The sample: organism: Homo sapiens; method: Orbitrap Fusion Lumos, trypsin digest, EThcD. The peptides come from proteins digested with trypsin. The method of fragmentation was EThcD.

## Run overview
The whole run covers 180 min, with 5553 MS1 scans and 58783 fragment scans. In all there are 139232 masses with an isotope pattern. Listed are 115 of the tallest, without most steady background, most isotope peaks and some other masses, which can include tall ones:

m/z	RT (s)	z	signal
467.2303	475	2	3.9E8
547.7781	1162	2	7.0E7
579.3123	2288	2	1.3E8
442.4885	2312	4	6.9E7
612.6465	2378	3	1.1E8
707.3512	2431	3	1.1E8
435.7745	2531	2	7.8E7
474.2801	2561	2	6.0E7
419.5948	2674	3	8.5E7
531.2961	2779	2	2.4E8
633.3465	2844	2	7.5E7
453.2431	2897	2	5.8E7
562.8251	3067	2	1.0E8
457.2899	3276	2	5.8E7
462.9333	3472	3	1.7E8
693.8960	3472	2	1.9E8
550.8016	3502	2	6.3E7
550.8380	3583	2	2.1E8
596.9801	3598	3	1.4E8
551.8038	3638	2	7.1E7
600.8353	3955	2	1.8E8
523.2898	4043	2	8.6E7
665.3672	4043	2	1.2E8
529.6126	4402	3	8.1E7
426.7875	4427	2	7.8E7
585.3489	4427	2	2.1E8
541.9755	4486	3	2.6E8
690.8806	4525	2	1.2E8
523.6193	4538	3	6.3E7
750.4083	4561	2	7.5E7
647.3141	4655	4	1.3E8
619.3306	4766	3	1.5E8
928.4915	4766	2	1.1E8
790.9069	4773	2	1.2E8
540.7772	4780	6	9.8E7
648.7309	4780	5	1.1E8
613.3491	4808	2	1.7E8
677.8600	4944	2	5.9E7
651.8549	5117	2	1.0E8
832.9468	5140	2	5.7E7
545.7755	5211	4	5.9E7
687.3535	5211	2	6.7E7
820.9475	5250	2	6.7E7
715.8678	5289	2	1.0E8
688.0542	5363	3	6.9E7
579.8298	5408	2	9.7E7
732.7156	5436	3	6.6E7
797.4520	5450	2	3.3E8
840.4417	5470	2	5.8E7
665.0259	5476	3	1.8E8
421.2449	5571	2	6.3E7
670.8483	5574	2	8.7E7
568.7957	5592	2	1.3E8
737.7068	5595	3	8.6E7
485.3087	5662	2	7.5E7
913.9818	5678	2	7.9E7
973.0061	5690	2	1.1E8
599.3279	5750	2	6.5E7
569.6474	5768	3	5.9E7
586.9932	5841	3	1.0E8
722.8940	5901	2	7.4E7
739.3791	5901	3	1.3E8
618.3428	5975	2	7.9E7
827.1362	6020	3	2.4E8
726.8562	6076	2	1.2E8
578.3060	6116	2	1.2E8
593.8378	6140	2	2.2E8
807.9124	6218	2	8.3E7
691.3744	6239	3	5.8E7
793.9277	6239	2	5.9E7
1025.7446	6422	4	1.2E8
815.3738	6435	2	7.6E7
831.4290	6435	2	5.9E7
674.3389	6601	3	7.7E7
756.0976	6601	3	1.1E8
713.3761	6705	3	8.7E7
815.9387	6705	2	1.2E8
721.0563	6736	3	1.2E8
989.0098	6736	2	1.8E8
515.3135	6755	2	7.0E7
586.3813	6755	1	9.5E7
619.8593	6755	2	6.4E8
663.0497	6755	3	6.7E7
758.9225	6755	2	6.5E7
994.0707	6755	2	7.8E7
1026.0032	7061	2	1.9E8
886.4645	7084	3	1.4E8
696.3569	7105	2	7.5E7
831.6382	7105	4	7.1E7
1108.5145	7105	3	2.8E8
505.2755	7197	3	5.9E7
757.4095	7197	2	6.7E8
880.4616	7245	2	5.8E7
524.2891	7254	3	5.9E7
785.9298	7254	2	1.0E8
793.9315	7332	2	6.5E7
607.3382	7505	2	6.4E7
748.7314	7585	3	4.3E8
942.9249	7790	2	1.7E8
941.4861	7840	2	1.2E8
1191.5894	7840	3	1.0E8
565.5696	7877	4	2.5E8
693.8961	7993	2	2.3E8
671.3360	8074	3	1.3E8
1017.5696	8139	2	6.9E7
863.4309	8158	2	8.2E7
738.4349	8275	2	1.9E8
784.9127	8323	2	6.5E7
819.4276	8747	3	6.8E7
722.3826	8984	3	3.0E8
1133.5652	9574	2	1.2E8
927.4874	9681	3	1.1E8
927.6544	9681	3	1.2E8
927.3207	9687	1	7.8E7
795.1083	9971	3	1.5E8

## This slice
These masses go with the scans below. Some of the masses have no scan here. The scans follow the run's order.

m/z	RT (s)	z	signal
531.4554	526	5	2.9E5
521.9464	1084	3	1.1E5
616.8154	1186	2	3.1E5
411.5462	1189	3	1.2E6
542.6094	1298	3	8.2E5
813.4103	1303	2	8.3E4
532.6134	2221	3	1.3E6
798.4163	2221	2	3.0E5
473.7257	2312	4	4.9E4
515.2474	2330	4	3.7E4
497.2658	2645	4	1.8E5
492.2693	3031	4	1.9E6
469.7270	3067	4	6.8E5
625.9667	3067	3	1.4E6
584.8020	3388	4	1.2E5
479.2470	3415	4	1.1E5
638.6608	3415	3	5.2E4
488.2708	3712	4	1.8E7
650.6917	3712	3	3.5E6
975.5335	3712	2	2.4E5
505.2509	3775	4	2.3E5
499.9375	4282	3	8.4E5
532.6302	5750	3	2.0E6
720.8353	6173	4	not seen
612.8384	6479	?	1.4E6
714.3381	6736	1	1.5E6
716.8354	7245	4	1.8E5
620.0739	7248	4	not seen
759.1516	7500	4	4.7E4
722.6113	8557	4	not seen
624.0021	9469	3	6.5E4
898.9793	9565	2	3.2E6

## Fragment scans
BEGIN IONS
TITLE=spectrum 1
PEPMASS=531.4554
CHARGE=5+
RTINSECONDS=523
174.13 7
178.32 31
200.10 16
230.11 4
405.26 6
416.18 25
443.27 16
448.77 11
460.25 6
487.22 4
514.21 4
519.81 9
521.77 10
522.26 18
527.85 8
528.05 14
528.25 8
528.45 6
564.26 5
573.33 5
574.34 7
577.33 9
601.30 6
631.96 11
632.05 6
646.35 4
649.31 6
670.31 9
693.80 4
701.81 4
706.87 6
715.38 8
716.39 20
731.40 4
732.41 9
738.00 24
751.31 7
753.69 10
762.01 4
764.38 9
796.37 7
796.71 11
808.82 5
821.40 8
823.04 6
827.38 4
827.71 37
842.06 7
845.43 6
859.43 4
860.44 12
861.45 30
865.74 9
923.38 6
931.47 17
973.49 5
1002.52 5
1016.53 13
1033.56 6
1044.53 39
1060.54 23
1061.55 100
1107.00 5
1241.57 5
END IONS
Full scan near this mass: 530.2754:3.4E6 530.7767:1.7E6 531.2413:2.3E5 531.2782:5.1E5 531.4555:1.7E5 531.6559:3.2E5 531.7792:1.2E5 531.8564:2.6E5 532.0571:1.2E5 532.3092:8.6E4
Possible sequences:
  RTPARPLSAADDGSDNDHDHIQHK | very high
Peaks accounted for: {"174.13": "c1", "230.11": "internal SAA", "405.26": "c7++", "443.27": "c4", "448.77": "c8++", "519.81": "c10++", "527.85": "prec-H2O^5", "528.05": "prec-NH3^5", "528.25": "prec-NH3^5 iso1", "528.45": "prec-NH3^5 iso2", "564.26": "z9++", "577.33": "c11++", "631.96": "c18+++", "646.35": "z5", "670.31": "c19+++", "693.80": "z12++", "701.81": "y12++", "706.87": "c14++", "738.00": "z20+++", "751.31": "z13++", "753.69": "c21+++", "764.38": "c15++", "796.37": "c22+++", "796.71": "c22+++ iso1", "808.82": "z14++", "821.40": "c16++", "827.71": "z23+++", "842.06": "c23+++", "923.38": "z17++"}

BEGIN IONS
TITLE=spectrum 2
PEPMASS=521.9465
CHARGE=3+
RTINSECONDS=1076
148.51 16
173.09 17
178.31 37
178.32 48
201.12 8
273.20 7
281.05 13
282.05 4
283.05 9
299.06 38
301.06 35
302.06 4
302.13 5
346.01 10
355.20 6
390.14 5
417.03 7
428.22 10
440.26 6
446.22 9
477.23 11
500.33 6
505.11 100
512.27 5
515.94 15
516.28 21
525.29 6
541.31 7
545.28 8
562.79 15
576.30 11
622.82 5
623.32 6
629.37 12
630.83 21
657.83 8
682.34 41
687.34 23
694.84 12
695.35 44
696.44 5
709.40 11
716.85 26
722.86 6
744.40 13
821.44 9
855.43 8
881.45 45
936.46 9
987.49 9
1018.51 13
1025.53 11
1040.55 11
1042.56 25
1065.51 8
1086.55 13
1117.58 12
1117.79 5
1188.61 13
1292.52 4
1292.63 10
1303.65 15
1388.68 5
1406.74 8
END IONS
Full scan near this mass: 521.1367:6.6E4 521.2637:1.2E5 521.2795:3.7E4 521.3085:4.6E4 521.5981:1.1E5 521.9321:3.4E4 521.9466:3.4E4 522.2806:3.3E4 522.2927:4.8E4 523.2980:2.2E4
Possible sequences:
  VRQVEDQPATPAPR | very high
Peaks accounted for: {"273.20": "c2", "355.20": "y7++", "428.22": "b7++", "440.26": "y4", "500.33": "c4", "512.27": "b9++", "515.94": "prec-H2O+++", "516.28": "prec-H2O+++ iso1", "525.29": "z5", "541.31": "y5", "562.79": "b10++", "629.37": "c5", "709.40": "y7", "744.40": "c6", "821.44": "z8", "855.43": "b7", "936.46": "z9", "1040.55": "c9", "1065.51": "z10", "1292.63": "z12", "1406.74": "c13"}

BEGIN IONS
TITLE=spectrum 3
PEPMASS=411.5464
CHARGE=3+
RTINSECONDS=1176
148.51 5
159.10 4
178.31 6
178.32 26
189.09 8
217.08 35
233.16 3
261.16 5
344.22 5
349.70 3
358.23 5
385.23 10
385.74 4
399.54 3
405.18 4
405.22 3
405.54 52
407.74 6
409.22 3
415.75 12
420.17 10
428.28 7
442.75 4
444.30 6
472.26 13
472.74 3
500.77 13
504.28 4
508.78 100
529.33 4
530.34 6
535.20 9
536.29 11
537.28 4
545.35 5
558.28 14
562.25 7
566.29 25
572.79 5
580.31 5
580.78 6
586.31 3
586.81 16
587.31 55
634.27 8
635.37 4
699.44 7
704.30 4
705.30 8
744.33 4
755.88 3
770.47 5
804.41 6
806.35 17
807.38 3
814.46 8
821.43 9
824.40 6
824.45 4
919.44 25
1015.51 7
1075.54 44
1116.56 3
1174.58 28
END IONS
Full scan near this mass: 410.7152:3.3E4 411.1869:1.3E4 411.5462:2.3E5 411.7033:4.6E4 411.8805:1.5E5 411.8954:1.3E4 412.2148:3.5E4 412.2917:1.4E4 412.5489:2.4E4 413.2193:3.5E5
Possible sequences:
  TDGEDVATLRR | very high
Peaks accounted for: {"159.10": "z1", "189.09": "a2", "217.08": "b2", "358.23": "y6++", "405.54": "prec-H2O+++", "407.74": "z7++", "415.75": "y7++", "420.17": "c4", "428.28": "z3", "444.30": "y3", "472.26": "z8++", "500.77": "z9++", "508.78": "y9++", "529.33": "z4", "530.34": "z4+H", "535.20": "c5", "545.35": "y4", "558.28": "z10++", "566.29": "y10++", "634.27": "c6", "699.44": "z6", "704.30": "c7-H", "705.30": "c7", "806.35": "c8", "814.46": "z7", "919.44": "c9", "1075.54": "c10", "1116.56": "z10+H"}

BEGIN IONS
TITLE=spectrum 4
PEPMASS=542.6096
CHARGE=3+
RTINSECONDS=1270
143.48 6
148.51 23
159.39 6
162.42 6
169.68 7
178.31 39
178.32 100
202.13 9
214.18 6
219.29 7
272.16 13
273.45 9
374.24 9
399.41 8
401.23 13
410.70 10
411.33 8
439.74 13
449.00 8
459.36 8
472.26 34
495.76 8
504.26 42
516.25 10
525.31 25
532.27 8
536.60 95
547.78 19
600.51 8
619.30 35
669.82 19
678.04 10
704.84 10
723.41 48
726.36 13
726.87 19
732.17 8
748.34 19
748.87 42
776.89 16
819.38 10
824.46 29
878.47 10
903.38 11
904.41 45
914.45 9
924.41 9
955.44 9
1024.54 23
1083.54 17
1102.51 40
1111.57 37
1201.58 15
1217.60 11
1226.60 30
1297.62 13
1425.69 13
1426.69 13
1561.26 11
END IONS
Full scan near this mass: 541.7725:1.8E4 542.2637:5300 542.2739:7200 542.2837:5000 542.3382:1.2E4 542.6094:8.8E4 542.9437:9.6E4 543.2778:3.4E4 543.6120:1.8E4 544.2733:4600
Possible sequences:
  GTLHVTPTAESDAQAK | very high
Peaks accounted for: {"202.13": "z2", "272.16": "b3", "401.23": "z4", "439.74": "b9++", "504.26": "b10++", "516.25": "z5", "525.31": "c5", "532.27": "y5", "536.60": "prec-H2O+++", "547.78": "b11++", "619.30": "y6", "669.82": "z13++", "704.84": "b14++", "723.41": "c7", "726.36": "z14++", "726.87": "z14++ iso1", "748.34": "y7", "748.87": "c15++", "776.89": "z15++", "819.38": "y8", "824.46": "c8", "878.47": "b9", "904.41": "z9", "1024.54": "c10", "1102.51": "z11", "1111.57": "c11", "1201.58": "z12", "1217.60": "y12", "1226.60": "c12", "1297.62": "c13", "1425.69": "c14", "1426.69": "c14 iso1"}

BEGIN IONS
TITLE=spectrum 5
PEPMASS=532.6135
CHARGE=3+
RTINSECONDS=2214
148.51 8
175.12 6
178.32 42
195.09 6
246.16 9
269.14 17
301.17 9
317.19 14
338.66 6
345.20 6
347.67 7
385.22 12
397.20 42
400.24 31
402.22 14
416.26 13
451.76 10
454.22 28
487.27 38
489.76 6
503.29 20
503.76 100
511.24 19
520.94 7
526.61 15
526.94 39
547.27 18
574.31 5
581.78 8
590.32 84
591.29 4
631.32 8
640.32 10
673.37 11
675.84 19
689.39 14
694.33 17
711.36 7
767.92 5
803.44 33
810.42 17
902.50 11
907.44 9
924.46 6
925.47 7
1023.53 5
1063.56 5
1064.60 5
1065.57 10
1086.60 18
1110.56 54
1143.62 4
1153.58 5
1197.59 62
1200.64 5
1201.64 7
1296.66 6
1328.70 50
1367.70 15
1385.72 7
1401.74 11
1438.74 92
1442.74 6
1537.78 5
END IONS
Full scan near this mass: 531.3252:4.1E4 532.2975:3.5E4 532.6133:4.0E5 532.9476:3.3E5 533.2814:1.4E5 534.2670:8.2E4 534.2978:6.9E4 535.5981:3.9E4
Possible sequences:
  HGGQGGSIVNVSSVAAR | very high
Peaks accounted for: {"175.12": "y1", "195.09": "b2", "246.16": "y2", "269.14": "c3", "301.17": "z3", "317.19": "y3", "338.66": "b8-H2O++", "345.20": "y7++", "347.67": "b8++", "400.24": "z4", "402.22": "y8++", "416.26": "y4", "451.76": "y9++", "487.27": "z5", "503.29": "y5", "503.76": "b11++", "511.24": "c6", "526.61": "prec-H2O+++", "526.94": "prec-NH3+++", "547.27": "b12++", "574.31": "z6", "581.78": "b13-H2O++", "590.32": "y6", "631.32": "b14-H2O++", "640.32": "b14++", "673.37": "z7", "675.84": "b15++", "689.39": "y7", "694.33": "b8", "711.36": "c8", "803.44": "y8", "810.42": "c9", "902.50": "y9", "907.44": "b10", "924.46": "c10", "1023.53": "c11", "1086.60": "z11", "1110.56": "c12", "1143.62": "z12", "1197.59": "c13", "1200.64": "z13", "1201.64": "z13+H", "1296.66": "c14", "1328.70": "z14", "1367.70": "c15", "1385.72": "z15", "1401.74": "y15", "1438.74": "c16", "1442.74": "z16"}

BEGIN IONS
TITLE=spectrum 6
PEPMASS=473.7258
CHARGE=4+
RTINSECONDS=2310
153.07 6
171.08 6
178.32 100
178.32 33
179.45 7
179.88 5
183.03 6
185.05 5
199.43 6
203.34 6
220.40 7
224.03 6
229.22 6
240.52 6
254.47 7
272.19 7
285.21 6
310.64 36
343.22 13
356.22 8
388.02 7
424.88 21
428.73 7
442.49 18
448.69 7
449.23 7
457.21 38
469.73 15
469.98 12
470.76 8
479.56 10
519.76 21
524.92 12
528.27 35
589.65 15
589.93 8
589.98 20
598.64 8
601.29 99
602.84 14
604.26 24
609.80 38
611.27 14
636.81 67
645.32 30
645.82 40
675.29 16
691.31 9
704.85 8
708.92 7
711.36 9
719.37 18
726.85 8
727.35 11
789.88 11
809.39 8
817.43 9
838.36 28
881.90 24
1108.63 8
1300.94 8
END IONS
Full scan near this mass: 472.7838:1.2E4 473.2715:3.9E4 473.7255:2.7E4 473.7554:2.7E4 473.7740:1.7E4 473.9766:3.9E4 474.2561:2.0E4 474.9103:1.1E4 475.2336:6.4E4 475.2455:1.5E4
Possible sequences:
  LHPQHPNVDYAYYM(+15.99)K | high
Peaks accounted for: {"310.64": "y4++", "424.88": "b11+++", "457.21": "y3", "470.76": "c8++", "519.76": "b9++", "528.27": "c9++", "601.29": "b10++", "604.26": "z4", "609.80": "c10++", "636.81": "b11++", "645.32": "c11++", "645.82": "c11++ iso1", "675.29": "z5", "691.31": "y5", "726.85": "c12++", "727.35": "c12++ iso1", "838.36": "z6", "881.90": "c14++"}

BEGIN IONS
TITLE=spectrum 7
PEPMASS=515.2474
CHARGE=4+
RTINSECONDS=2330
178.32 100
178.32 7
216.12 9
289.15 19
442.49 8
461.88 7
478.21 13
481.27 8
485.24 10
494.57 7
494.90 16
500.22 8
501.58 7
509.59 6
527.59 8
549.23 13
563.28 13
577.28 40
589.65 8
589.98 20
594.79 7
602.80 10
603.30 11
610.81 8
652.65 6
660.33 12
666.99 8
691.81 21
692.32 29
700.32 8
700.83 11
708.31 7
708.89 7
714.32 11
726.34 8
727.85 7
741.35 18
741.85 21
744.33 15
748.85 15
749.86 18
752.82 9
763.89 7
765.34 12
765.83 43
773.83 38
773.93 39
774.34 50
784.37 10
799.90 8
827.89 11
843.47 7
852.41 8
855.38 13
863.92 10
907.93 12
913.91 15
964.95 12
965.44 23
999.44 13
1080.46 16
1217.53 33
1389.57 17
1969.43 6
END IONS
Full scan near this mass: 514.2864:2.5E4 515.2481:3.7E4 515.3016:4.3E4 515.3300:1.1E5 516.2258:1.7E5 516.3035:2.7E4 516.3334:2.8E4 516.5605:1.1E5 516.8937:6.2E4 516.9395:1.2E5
Possible sequences:
  SKDGSAYEFKGDPVVESDK | very high
Peaks accounted for: {"289.15": "y5++", "478.21": "y4", "494.57": "b14+++", "527.59": "b15+++", "563.28": "c6", "577.28": "y5", "602.80": "z11++", "603.30": "z11++ iso1", "610.81": "y11++", "660.33": "z6", "691.81": "b13++", "692.32": "b13++ iso1", "700.32": "c13++", "700.83": "c13++ iso1", "726.34": "c7", "741.35": "b14++", "741.85": "b14++ iso1", "748.85": "z13++", "749.86": "c14++", "784.37": "z14++", "827.89": "z15++", "855.38": "c8", "863.92": "c16++", "913.91": "z17++", "964.95": "c18++", "965.44": "c18++ iso1"}

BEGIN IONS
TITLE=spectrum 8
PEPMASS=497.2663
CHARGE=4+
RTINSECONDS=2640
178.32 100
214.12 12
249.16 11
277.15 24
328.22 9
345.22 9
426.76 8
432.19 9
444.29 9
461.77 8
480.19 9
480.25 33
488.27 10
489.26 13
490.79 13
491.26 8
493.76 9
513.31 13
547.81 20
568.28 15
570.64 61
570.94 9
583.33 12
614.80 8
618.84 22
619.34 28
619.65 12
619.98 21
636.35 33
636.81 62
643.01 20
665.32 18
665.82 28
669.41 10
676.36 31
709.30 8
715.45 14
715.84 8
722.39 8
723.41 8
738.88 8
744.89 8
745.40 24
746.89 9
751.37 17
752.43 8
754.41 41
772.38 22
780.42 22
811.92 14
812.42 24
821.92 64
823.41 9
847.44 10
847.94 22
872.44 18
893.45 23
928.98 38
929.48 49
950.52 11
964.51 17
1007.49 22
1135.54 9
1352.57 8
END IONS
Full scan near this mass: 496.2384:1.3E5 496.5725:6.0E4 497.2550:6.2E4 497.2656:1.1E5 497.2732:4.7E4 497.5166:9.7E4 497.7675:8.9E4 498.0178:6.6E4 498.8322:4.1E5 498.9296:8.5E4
Possible sequences:
  LYADRDAANQHGTLVTIK | very high
Peaks accounted for: {"249.16": "a2", "277.15": "b2", "345.22": "z3", "426.76": "z8++", "444.29": "z4", "480.25": "c4", "490.79": "z9++", "547.81": "z10++", "568.28": "c10++", "570.64": "y16+++", "583.33": "z11++", "618.84": "z12++", "619.34": "z12++ iso1", "619.65": "c17+++", "619.98": "c17+++ iso1", "636.35": "c5", "636.81": "c11++", "665.32": "c12++", "665.82": "c12++ iso1", "676.36": "z13++", "715.45": "z7", "715.84": "c13++", "751.37": "c6", "754.41": "z14++", "772.38": "c14++", "811.92": "z15++", "812.42": "z15++ iso1", "821.92": "c15++", "847.44": "z16++", "872.44": "c16++", "893.45": "c8", "928.98": "c17++", "929.48": "c17++ iso1", "1007.49": "c9", "1135.54": "c10"}

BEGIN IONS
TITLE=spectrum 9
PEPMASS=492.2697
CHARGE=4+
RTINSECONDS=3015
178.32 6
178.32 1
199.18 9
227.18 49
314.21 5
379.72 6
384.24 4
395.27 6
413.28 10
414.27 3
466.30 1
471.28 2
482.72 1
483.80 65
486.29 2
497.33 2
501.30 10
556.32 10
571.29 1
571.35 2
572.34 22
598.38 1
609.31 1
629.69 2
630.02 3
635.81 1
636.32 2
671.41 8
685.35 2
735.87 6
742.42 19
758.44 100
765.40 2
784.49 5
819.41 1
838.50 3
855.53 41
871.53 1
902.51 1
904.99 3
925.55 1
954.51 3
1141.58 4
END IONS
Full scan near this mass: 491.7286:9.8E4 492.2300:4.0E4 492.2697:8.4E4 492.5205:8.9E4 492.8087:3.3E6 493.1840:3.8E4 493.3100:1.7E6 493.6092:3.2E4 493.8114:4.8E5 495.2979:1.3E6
Possible sequences:
  M(+15.99)QVNISGHQLEVTKPLR | high
Peaks accounted for: {"497.33": "z4", "571.29": "c10++", "598.38": "z5", "635.81": "c11++", "636.32": "c11++ iso1", "685.35": "c12++", "735.87": "c13++", "819.41": "b8-CH4SO", "904.99": "c16++", "1141.58": "c10"}
Likely also present: LLSVASPVAK, charge 2, m/z 492.81; its peaks: b2 227.18, b3 314.21, b4 413.28, y4 414.27, y5 501.30, b6 571.35, y6 572.34, y7 671.41, y8 758.44, b9 838.50, y9 871.53

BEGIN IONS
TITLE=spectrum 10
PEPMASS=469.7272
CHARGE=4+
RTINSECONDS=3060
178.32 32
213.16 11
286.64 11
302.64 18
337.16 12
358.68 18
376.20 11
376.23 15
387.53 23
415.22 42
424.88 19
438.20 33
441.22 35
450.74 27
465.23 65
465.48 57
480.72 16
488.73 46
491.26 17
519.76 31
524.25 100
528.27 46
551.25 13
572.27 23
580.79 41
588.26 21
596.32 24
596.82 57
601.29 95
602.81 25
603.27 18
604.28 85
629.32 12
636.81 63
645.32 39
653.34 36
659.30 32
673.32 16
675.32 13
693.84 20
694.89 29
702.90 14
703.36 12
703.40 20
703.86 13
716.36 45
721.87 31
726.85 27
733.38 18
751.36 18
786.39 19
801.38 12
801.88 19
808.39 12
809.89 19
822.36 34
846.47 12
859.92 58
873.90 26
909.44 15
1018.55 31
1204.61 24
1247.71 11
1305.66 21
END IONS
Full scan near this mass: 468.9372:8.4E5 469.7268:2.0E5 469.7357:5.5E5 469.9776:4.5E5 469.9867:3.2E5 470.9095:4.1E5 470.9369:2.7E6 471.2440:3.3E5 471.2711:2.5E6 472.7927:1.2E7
Against scan 6, the neutral mass is about 15.99 Da lighter. Recurring here: that scan's b9++, b10++, b11++, b11+++, c9++, c11++ and c12++. Shifted by that mass, divided by the ion's charge: scan 6's c14++ to 873.90, y3 to 441.22, y4++ to 302.64, y5 to 675.32, z4 to 588.26.
Possible sequences:
  LHPQHPNVDYAYYMK | high
Peaks accounted for: {"302.64": "y4++", "424.88": "b11+++", "441.22": "y3", "519.76": "b9++", "528.27": "c9++", "588.26": "z4", "601.29": "b10++", "604.28": "y4", "636.81": "b11++", "645.32": "c11++", "659.30": "z5", "675.32": "y5", "726.85": "c12++", "808.39": "c13++", "822.36": "z6", "873.90": "c14++"}

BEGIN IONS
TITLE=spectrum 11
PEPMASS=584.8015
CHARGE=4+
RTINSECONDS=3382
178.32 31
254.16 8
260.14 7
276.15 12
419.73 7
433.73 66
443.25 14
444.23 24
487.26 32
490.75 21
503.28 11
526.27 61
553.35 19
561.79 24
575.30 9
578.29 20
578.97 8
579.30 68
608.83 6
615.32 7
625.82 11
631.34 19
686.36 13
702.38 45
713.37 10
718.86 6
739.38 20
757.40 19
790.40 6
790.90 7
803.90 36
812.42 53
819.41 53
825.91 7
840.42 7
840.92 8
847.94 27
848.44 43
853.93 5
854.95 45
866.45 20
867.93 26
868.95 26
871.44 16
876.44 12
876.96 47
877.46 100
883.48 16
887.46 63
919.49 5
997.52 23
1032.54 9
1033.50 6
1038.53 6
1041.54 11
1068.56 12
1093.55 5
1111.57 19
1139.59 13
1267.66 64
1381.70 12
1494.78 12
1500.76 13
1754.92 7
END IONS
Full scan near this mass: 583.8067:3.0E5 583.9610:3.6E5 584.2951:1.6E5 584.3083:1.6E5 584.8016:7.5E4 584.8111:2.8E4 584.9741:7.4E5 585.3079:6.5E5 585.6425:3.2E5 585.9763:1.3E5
Possible sequences:
  RVDGELHPSEAVEDKIALSDR | high
Peaks accounted for: {"608.83": "y11++", "718.86": "c13++", "825.91": "z15++", "840.42": "c15++", "840.92": "c15++ iso1", "1032.54": "c19++"}

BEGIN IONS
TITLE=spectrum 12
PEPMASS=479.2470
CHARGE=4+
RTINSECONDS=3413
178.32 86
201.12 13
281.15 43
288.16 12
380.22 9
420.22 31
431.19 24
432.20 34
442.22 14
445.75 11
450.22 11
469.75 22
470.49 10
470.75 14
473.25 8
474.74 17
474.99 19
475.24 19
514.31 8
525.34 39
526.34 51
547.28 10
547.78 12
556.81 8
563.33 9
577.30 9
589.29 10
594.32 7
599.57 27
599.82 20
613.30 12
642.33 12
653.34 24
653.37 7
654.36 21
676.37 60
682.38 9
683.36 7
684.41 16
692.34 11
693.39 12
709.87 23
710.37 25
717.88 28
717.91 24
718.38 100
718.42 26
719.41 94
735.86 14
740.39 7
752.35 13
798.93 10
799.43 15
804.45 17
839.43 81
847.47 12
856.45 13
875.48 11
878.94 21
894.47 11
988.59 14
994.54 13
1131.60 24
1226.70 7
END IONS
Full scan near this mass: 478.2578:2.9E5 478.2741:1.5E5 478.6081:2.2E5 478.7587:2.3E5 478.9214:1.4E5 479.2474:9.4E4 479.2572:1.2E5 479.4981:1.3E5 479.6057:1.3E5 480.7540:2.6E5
Possible sequences:
  EKLGSTGFGNGIAIPHC(+57.02)R | high
Peaks accounted for: {"474.74": "prec-H2O++++", "474.99": "prec-NH3++++", "475.24": "prec-NH3++++ iso1", "547.78": "y10++", "613.30": "z11++", "692.34": "z13++", "735.86": "z14++", "798.93": "c16++", "799.43": "c16++ iso1", "878.94": "c17++", "894.47": "c9"}

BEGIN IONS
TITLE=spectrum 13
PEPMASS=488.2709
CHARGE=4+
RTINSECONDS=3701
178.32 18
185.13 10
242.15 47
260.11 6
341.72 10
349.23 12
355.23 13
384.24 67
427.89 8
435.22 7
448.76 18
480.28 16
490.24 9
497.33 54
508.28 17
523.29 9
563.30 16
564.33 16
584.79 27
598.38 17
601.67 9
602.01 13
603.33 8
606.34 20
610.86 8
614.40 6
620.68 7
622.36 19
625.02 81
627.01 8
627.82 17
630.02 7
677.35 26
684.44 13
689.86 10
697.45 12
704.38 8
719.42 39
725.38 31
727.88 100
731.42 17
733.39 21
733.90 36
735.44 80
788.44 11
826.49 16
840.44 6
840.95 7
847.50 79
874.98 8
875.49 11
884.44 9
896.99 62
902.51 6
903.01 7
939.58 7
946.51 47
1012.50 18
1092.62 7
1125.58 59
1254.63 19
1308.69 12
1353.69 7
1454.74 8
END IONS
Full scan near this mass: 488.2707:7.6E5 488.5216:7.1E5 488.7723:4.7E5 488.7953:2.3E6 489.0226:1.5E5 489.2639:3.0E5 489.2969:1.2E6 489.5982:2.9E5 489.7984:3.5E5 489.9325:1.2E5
Against scan 9, the neutral mass is about 16.00 Da lighter. The peaks in common include scan 9's z4 and z5. Shifted by that mass, divided by the ion's charge: scan 9's c10 to 1125.58, c10++ to 563.30, c11++ to 627.82, c12++ to 677.35, c13++ to 727.88.
Possible sequences:
  MQVNISGHQLEVTKPLR | very high
Peaks accounted for: {"260.11": "b2", "349.23": "z6++", "490.24": "c4", "497.33": "z4", "563.30": "c10++", "564.33": "y15+++", "598.38": "z5", "601.67": "z16+++", "602.01": "z16+++ iso1", "603.33": "c5", "610.86": "y10++", "614.40": "y5", "627.82": "c11++", "677.35": "c12++", "697.45": "z6", "727.88": "c13++", "731.42": "z13++", "788.44": "z14++", "826.49": "z7", "840.44": "c15++", "840.95": "c15++ iso1", "884.44": "c8", "896.99": "c16++", "939.58": "z8", "1012.50": "c9", "1125.58": "c10", "1254.63": "c11", "1353.69": "c12", "1454.74": "c13"}

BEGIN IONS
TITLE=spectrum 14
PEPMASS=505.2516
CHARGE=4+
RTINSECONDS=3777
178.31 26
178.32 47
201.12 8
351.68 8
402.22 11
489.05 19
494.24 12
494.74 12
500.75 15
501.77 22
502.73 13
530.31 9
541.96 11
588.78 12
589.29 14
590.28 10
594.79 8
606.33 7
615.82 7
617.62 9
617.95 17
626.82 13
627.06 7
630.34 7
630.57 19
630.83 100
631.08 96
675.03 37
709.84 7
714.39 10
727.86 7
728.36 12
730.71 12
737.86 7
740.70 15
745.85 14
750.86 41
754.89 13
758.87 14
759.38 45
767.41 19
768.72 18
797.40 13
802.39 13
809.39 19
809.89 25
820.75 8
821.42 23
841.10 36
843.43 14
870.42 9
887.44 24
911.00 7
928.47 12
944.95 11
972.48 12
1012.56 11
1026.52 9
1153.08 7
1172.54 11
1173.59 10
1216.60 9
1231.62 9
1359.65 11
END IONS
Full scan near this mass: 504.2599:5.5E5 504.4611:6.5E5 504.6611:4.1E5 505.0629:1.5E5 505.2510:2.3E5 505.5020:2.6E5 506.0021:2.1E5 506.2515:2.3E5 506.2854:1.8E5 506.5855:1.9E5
Possible sequences:
  YVHLSPEELMTHYRDK | very high
Peaks accounted for: {"351.68": "z5++", "402.22": "z3", "500.75": "prec-H2O++++", "530.31": "c4", "588.78": "z9++", "589.29": "z9++ iso1", "709.84": "y11++", "714.39": "c6", "727.86": "c12++", "728.36": "c12++ iso1", "802.39": "y6-NH3", "809.39": "c13++", "809.89": "y13++", "843.43": "c7", "870.42": "z14++", "887.44": "c14++", "944.95": "c15++", "972.48": "c8", "1216.60": "c10"}

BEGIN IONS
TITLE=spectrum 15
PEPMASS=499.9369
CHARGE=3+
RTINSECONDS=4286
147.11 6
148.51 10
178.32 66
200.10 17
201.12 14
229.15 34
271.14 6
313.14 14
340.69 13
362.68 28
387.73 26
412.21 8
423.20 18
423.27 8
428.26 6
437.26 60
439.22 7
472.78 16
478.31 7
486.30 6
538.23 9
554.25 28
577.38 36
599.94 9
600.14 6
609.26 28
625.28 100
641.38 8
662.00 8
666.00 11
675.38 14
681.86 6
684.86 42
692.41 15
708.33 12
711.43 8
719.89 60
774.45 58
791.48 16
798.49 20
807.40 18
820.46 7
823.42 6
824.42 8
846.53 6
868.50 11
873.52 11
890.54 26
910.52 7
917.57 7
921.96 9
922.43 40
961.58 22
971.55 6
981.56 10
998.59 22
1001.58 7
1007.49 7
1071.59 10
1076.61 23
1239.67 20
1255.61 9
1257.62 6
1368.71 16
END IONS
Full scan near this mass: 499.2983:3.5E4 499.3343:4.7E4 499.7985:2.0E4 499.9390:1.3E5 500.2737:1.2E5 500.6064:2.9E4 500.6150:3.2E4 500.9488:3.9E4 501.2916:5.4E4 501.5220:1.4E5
Possible sequences:
  LLHPVDVVADYEK | very high
Peaks accounted for: {"147.11": "y1", "313.14": "y5++", "362.68": "y6++", "387.73": "b7++", "412.21": "y7++", "423.20": "z3", "428.26": "b8-H2O++", "437.26": "b8++", "439.22": "y3", "472.78": "b9++", "478.31": "c4", "538.23": "z4", "554.25": "y4", "577.38": "c5", "609.26": "z5", "625.28": "y5", "675.38": "b6", "684.86": "c12++", "692.41": "c6", "708.33": "z6", "774.45": "b7", "791.48": "c7", "807.40": "z7", "823.42": "y7", "873.52": "b8", "890.54": "c8", "922.43": "z8", "961.58": "c9", "1076.61": "c10", "1239.67": "c11", "1255.61": "z11", "1368.71": "c12"}

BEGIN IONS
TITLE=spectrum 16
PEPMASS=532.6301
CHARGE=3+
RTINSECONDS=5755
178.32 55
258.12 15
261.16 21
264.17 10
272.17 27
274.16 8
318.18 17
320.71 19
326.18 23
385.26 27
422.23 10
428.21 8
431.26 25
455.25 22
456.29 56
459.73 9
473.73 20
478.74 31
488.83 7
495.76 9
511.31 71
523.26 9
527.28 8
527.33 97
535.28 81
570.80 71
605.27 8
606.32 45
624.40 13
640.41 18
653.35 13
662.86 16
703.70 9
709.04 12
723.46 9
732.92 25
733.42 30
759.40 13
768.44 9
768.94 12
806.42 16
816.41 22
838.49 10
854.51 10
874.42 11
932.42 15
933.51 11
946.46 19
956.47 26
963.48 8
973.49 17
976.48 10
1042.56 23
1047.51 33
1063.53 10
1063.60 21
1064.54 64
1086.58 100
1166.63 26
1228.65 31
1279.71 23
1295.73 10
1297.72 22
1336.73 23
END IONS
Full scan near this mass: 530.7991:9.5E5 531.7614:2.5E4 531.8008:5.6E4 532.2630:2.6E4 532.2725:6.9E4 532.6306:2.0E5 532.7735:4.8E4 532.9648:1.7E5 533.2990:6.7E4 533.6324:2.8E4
Possible sequences:
  DKGLQAEDVIAALPR | very high
Peaks accounted for: {"261.16": "c2", "264.17": "y5++", "272.17": "y2", "318.18": "c3", "320.71": "y6++", "385.26": "y3", "431.26": "c4", "456.29": "y4", "478.74": "b9++", "511.31": "z5", "527.33": "y5", "535.28": "b10++", "570.80": "b11++", "606.32": "b12++", "624.40": "z6", "640.41": "y6", "662.86": "b13++", "723.46": "z7", "732.92": "z14++", "733.42": "z14++ iso1", "759.40": "c7", "838.49": "z8", "854.51": "y8", "874.42": "c8", "956.47": "b9", "973.49": "c9", "1086.58": "c10", "1166.63": "z11", "1228.65": "c12", "1279.71": "z12", "1295.73": "y12", "1336.73": "z13"}

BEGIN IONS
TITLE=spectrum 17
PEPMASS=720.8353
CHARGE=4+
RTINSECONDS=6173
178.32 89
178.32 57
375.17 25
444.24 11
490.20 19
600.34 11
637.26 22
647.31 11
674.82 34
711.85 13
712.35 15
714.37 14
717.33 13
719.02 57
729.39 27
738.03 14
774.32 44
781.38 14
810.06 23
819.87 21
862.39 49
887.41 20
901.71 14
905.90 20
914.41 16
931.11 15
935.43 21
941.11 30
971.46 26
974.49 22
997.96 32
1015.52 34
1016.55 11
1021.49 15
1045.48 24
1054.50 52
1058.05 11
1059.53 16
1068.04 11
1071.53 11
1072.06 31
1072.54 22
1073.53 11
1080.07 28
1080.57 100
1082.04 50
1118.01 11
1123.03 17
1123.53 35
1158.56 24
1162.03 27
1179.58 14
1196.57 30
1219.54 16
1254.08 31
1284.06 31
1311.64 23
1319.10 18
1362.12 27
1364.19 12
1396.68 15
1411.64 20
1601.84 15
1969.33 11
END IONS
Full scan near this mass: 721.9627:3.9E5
Possible sequences:
  MPEDFHILASTPSC(+57.02)PIAGM(+15.99)FSDERR | very high
Peaks accounted for: {"375.17": "c3", "444.24": "z3", "490.20": "c4", "637.26": "c5", "647.31": "z5+H", "774.32": "c6", "819.87": "y14++", "862.39": "z15++", "887.41": "c7", "905.90": "z16++", "971.46": "c18++", "997.96": "z18++", "1054.50": "b9", "1071.53": "c9", "1123.03": "z20++", "1123.53": "z20++ iso1", "1158.56": "c10", "1162.03": "c21++", "1196.57": "z21++", "1219.54": "c22++", "1254.08": "z22++", "1284.06": "c23++", "1362.12": "c24++"}

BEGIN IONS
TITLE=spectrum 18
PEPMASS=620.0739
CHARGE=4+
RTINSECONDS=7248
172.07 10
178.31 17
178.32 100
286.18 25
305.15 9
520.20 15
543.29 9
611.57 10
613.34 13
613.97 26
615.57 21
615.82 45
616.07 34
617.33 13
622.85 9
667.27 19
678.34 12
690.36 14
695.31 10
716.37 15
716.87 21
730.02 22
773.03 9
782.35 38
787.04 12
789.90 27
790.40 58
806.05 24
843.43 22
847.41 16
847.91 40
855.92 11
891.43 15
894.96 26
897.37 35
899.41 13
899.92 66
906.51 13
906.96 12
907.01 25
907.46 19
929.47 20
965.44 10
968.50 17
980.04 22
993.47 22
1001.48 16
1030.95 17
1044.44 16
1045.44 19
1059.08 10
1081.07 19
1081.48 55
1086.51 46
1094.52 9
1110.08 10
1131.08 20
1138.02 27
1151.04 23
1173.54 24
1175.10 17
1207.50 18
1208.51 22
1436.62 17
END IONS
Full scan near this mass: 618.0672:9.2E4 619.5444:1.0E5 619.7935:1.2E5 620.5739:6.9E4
Possible sequences:
  ENGDSFNIKDLLRPATFVPESK | high
Peaks accounted for: {"520.20": "c5", "543.29": "z5", "615.57": "prec-H2O++++", "615.82": "prec-NH3++++", "616.07": "prec-NH3++++ iso1", "622.85": "y11++", "667.27": "c6", "690.36": "z6", "790.40": "y7-NH3", "894.96": "c16++", "906.51": "z16++", "907.01": "z16++ iso1", "968.50": "c17++", "980.04": "z17++", "1081.07": "z19++", "1131.08": "c20++"}

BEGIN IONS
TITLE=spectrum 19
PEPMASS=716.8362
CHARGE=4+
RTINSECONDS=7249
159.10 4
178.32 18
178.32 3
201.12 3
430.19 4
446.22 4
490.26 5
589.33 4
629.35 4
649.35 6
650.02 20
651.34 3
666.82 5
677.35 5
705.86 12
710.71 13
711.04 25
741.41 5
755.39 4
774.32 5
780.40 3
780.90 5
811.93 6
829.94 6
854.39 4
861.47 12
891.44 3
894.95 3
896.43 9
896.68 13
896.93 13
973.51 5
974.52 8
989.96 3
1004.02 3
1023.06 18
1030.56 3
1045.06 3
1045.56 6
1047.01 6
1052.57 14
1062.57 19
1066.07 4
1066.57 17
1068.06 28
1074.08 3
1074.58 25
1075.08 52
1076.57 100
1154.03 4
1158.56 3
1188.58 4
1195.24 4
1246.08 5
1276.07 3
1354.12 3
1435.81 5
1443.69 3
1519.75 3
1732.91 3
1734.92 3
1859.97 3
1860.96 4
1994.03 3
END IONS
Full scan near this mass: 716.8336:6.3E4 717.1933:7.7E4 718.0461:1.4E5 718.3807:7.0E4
Against scan 17, the neutral mass is about 16.00 Da lighter. The peaks in common include that scan's c6 and c10. Moved by the same mass, divided by the ion's charge: scan 17's c21++ to 1154.03, c23++ to 1276.07, c24++ to 1354.12, z15++ to 854.39, z18++ to 989.96.
Possible sequences:
  MPEDFHILASTPSC(+57.02)PIAGMFSDERR | high
Peaks accounted for: {"159.10": "z1", "774.32": "c6", "854.39": "z15++", "989.96": "z18++", "1154.03": "c21++", "1158.56": "c10", "1188.58": "z21++", "1246.08": "z22++", "1276.07": "c23++", "1354.12": "c24++", "1443.69": "c13"}

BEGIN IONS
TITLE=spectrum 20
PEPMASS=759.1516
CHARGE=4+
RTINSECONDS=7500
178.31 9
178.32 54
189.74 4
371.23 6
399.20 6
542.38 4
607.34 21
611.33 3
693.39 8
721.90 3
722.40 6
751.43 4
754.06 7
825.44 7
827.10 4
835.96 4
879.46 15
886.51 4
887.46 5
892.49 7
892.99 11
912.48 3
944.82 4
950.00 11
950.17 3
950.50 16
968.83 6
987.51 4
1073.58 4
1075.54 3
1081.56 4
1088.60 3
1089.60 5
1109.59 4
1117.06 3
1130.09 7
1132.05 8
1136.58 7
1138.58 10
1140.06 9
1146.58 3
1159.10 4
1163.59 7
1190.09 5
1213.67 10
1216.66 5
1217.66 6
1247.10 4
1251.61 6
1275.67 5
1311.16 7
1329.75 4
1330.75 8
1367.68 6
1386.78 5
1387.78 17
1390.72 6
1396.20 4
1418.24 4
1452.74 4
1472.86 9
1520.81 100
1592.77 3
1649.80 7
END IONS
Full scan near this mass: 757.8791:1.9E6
Possible sequences:
  GQNVGVFGVNFDNVQGAELKEASDKLGIK | high
Peaks accounted for: {"371.23": "internal ELK", "399.20": "b4", "542.38": "z5", "693.39": "z13++", "721.90": "z14++", "722.40": "z14++ iso1", "827.10": "y23+++", "892.49": "z17++", "892.99": "z17++ iso1", "944.82": "z27+++", "950.00": "z18++", "950.17": "y27+++", "950.50": "z18++ iso1", "968.83": "c28+++", "987.51": "z28+++", "1130.09": "z21++", "1136.58": "c11", "1247.10": "c24++", "1251.61": "c12", "1311.16": "c25++", "1330.75": "y12", "1367.68": "c26++", "1386.78": "z13+H", "1396.20": "c27++", "1452.74": "c28++", "1592.77": "c15", "1649.80": "c16"}

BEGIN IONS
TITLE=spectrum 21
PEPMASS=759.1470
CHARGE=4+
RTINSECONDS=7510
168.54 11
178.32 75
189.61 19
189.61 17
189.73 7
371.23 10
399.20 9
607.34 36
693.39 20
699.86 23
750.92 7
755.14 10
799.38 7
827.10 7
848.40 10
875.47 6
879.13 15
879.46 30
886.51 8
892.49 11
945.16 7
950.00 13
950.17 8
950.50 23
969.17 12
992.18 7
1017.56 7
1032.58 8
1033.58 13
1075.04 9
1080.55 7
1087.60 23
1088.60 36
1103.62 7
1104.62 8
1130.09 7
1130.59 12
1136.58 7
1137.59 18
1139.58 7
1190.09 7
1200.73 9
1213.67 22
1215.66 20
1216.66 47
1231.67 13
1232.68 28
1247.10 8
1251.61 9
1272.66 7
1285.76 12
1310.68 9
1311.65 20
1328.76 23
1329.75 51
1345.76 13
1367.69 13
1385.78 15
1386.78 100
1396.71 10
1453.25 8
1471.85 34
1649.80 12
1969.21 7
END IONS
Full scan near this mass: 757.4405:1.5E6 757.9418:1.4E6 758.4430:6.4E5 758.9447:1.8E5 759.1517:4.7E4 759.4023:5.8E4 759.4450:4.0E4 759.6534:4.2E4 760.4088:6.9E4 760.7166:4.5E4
Same precursor as scan 20 and at about the same time. Recurring here: scan 20's c24++, c26++, y23+++, y27+++, z13++, z17++, z18++ and z21++.
Possible sequences:
  GQNVGVFGVNFDNVQGAELKEASDKLGIK | high
Peaks accounted for: {"399.20": "b4", "693.39": "z13++", "827.10": "y23+++", "875.47": "c9", "879.13": "y25+++", "879.46": "y25+++ iso1", "892.49": "z17++", "950.00": "z18++", "950.17": "y27+++", "950.50": "y27+++ iso1", "1080.55": "z20++", "1130.09": "z21++", "1130.59": "z21++ iso1", "1136.58": "c11", "1247.10": "c24++", "1251.61": "c12", "1367.69": "c26++", "1385.78": "z13", "1386.78": "z13+H", "1649.80": "c16"}

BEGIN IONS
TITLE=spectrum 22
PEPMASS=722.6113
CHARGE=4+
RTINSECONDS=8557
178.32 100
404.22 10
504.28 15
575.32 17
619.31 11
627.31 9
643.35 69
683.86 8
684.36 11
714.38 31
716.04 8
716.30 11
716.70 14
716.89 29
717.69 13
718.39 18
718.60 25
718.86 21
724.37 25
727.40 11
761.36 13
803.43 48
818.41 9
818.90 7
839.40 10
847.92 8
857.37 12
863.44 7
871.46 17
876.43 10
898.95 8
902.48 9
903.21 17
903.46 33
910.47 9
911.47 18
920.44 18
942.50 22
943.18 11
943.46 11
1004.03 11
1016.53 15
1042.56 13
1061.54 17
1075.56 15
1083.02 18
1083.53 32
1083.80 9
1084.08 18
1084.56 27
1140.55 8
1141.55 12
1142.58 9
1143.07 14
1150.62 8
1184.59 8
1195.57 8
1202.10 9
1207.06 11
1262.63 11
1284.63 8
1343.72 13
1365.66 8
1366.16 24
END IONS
Possible sequences:
  LFSIMDDDLKEDLVVPAIHDEPGYR | high
Peaks accounted for: {"619.31": "z11++", "627.31": "y11++", "724.37": "c6", "839.40": "c7", "857.37": "z7", "876.43": "y23+++", "910.47": "y16-H2O++", "911.47": "z16++", "1016.53": "c18++", "1083.02": "z19++", "1083.53": "z19++ iso1", "1140.55": "z20++", "1142.58": "c20++", "1143.07": "c20++ iso1", "1262.63": "z22++", "1365.66": "c24++", "1366.16": "c24++ iso1"}

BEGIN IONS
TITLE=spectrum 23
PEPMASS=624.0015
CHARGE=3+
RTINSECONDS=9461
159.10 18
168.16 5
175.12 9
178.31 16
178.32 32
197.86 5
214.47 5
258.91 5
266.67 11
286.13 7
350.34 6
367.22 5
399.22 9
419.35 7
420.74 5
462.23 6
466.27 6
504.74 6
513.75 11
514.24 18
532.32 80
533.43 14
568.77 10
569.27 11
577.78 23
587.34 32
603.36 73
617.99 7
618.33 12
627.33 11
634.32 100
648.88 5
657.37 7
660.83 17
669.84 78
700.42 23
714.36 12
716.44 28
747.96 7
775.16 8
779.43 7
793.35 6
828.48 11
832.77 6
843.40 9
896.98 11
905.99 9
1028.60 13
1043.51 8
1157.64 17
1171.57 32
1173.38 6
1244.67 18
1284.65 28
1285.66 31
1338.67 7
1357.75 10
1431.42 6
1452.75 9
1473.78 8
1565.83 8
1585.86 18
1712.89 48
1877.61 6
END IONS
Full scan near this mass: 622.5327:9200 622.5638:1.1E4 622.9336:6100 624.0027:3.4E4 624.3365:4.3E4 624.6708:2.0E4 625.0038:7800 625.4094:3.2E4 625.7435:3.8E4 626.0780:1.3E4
Possible sequences:
  MHLDLSELSQLAPIFR | low
  MHIDLSELSQLAPIFR | low
Fragments explained for the leading candidate: {"159.10": "z1", "175.12": "y1", "266.67": "y4++", "286.13": "c2", "399.22": "c3", "466.27": "y8++", "504.74": "b9-H2O++", "513.75": "b9++", "514.24": "c4", "532.32": "y4", "568.77": "b10-H2O++", "569.27": "b10-H2O++ iso1", "577.78": "b10++", "587.34": "z5", "603.36": "y5", "617.99": "prec-H2O+++", "618.33": "prec-H2O+++ iso1", "627.33": "c5", "634.32": "b11++", "660.83": "b12-H2O++", "669.84": "b12++", "700.42": "z6", "714.36": "c6", "716.44": "y6", "828.48": "z7", "843.40": "c7", "1028.60": "z9", "1043.51": "c9", "1157.64": "z10", "1171.57": "c10", "1244.67": "z11", "1284.65": "c11", "1285.66": "c11 iso1", "1338.67": "b12", "1357.75": "z12", "1452.75": "c13", "1473.78": "z13+H", "1565.83": "c14", "1585.86": "z14", "1712.89": "c15"}

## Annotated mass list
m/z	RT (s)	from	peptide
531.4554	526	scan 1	RTPARPLSAADDGSDNDHDHIQHK
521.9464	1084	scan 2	VRQVEDQPATPAPR
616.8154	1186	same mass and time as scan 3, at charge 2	TDGEDVATLRR
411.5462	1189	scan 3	TDGEDVATLRR
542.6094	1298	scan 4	GTLHVTPTAESDAQAK
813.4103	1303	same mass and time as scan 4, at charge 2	GTLHVTPTAESDAQAK
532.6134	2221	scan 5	HGGQGGSIVNVSSVAAR
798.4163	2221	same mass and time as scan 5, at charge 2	HGGQGGSIVNVSSVAAR
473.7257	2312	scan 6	LHPQHPNVDYAYYM(+15.99)K
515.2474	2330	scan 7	SKDGSAYEFKGDPVVESDK
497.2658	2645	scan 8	LYADRDAANQHGTLVTIK
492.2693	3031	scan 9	M(+15.99)QVNISGHQLEVTKPLR
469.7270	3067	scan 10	LHPQHPNVDYAYYMK
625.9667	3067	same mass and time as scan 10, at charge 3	LHPQHPNVDYAYYMK
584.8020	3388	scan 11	RVDGELHPSEAVEDKIALSDR
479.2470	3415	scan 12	EKLGSTGFGNGIAIPHC(+57.02)R
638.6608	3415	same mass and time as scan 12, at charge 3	EKLGSTGFGNGIAIPHC(+57.02)R
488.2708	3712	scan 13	MQVNISGHQLEVTKPLR
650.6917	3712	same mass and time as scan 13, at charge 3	MQVNISGHQLEVTKPLR
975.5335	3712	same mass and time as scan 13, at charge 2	MQVNISGHQLEVTKPLR
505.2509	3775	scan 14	YVHLSPEELMTHYRDK
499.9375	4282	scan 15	LLHPVDVVADYEK
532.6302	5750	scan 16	DKGLQAEDVIAALPR
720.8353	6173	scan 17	MPEDFHILASTPSC(+57.02)PIAGM(+15.99)FSDERR
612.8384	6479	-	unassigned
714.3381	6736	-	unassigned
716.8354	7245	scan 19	MPEDFHILASTPSC(+57.02)PIAGMFSDERR
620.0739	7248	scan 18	ENGDSFNIKDLLRPATFVPESK
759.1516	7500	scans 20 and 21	GQNVGVFGVNFDNVQGAELKEASDKLGIK
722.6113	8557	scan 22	LFSIMDDDLKEDLVVPAIHDEPGYR
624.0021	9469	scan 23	MHLDLSELSQLAPIFR (I or L uncertain)
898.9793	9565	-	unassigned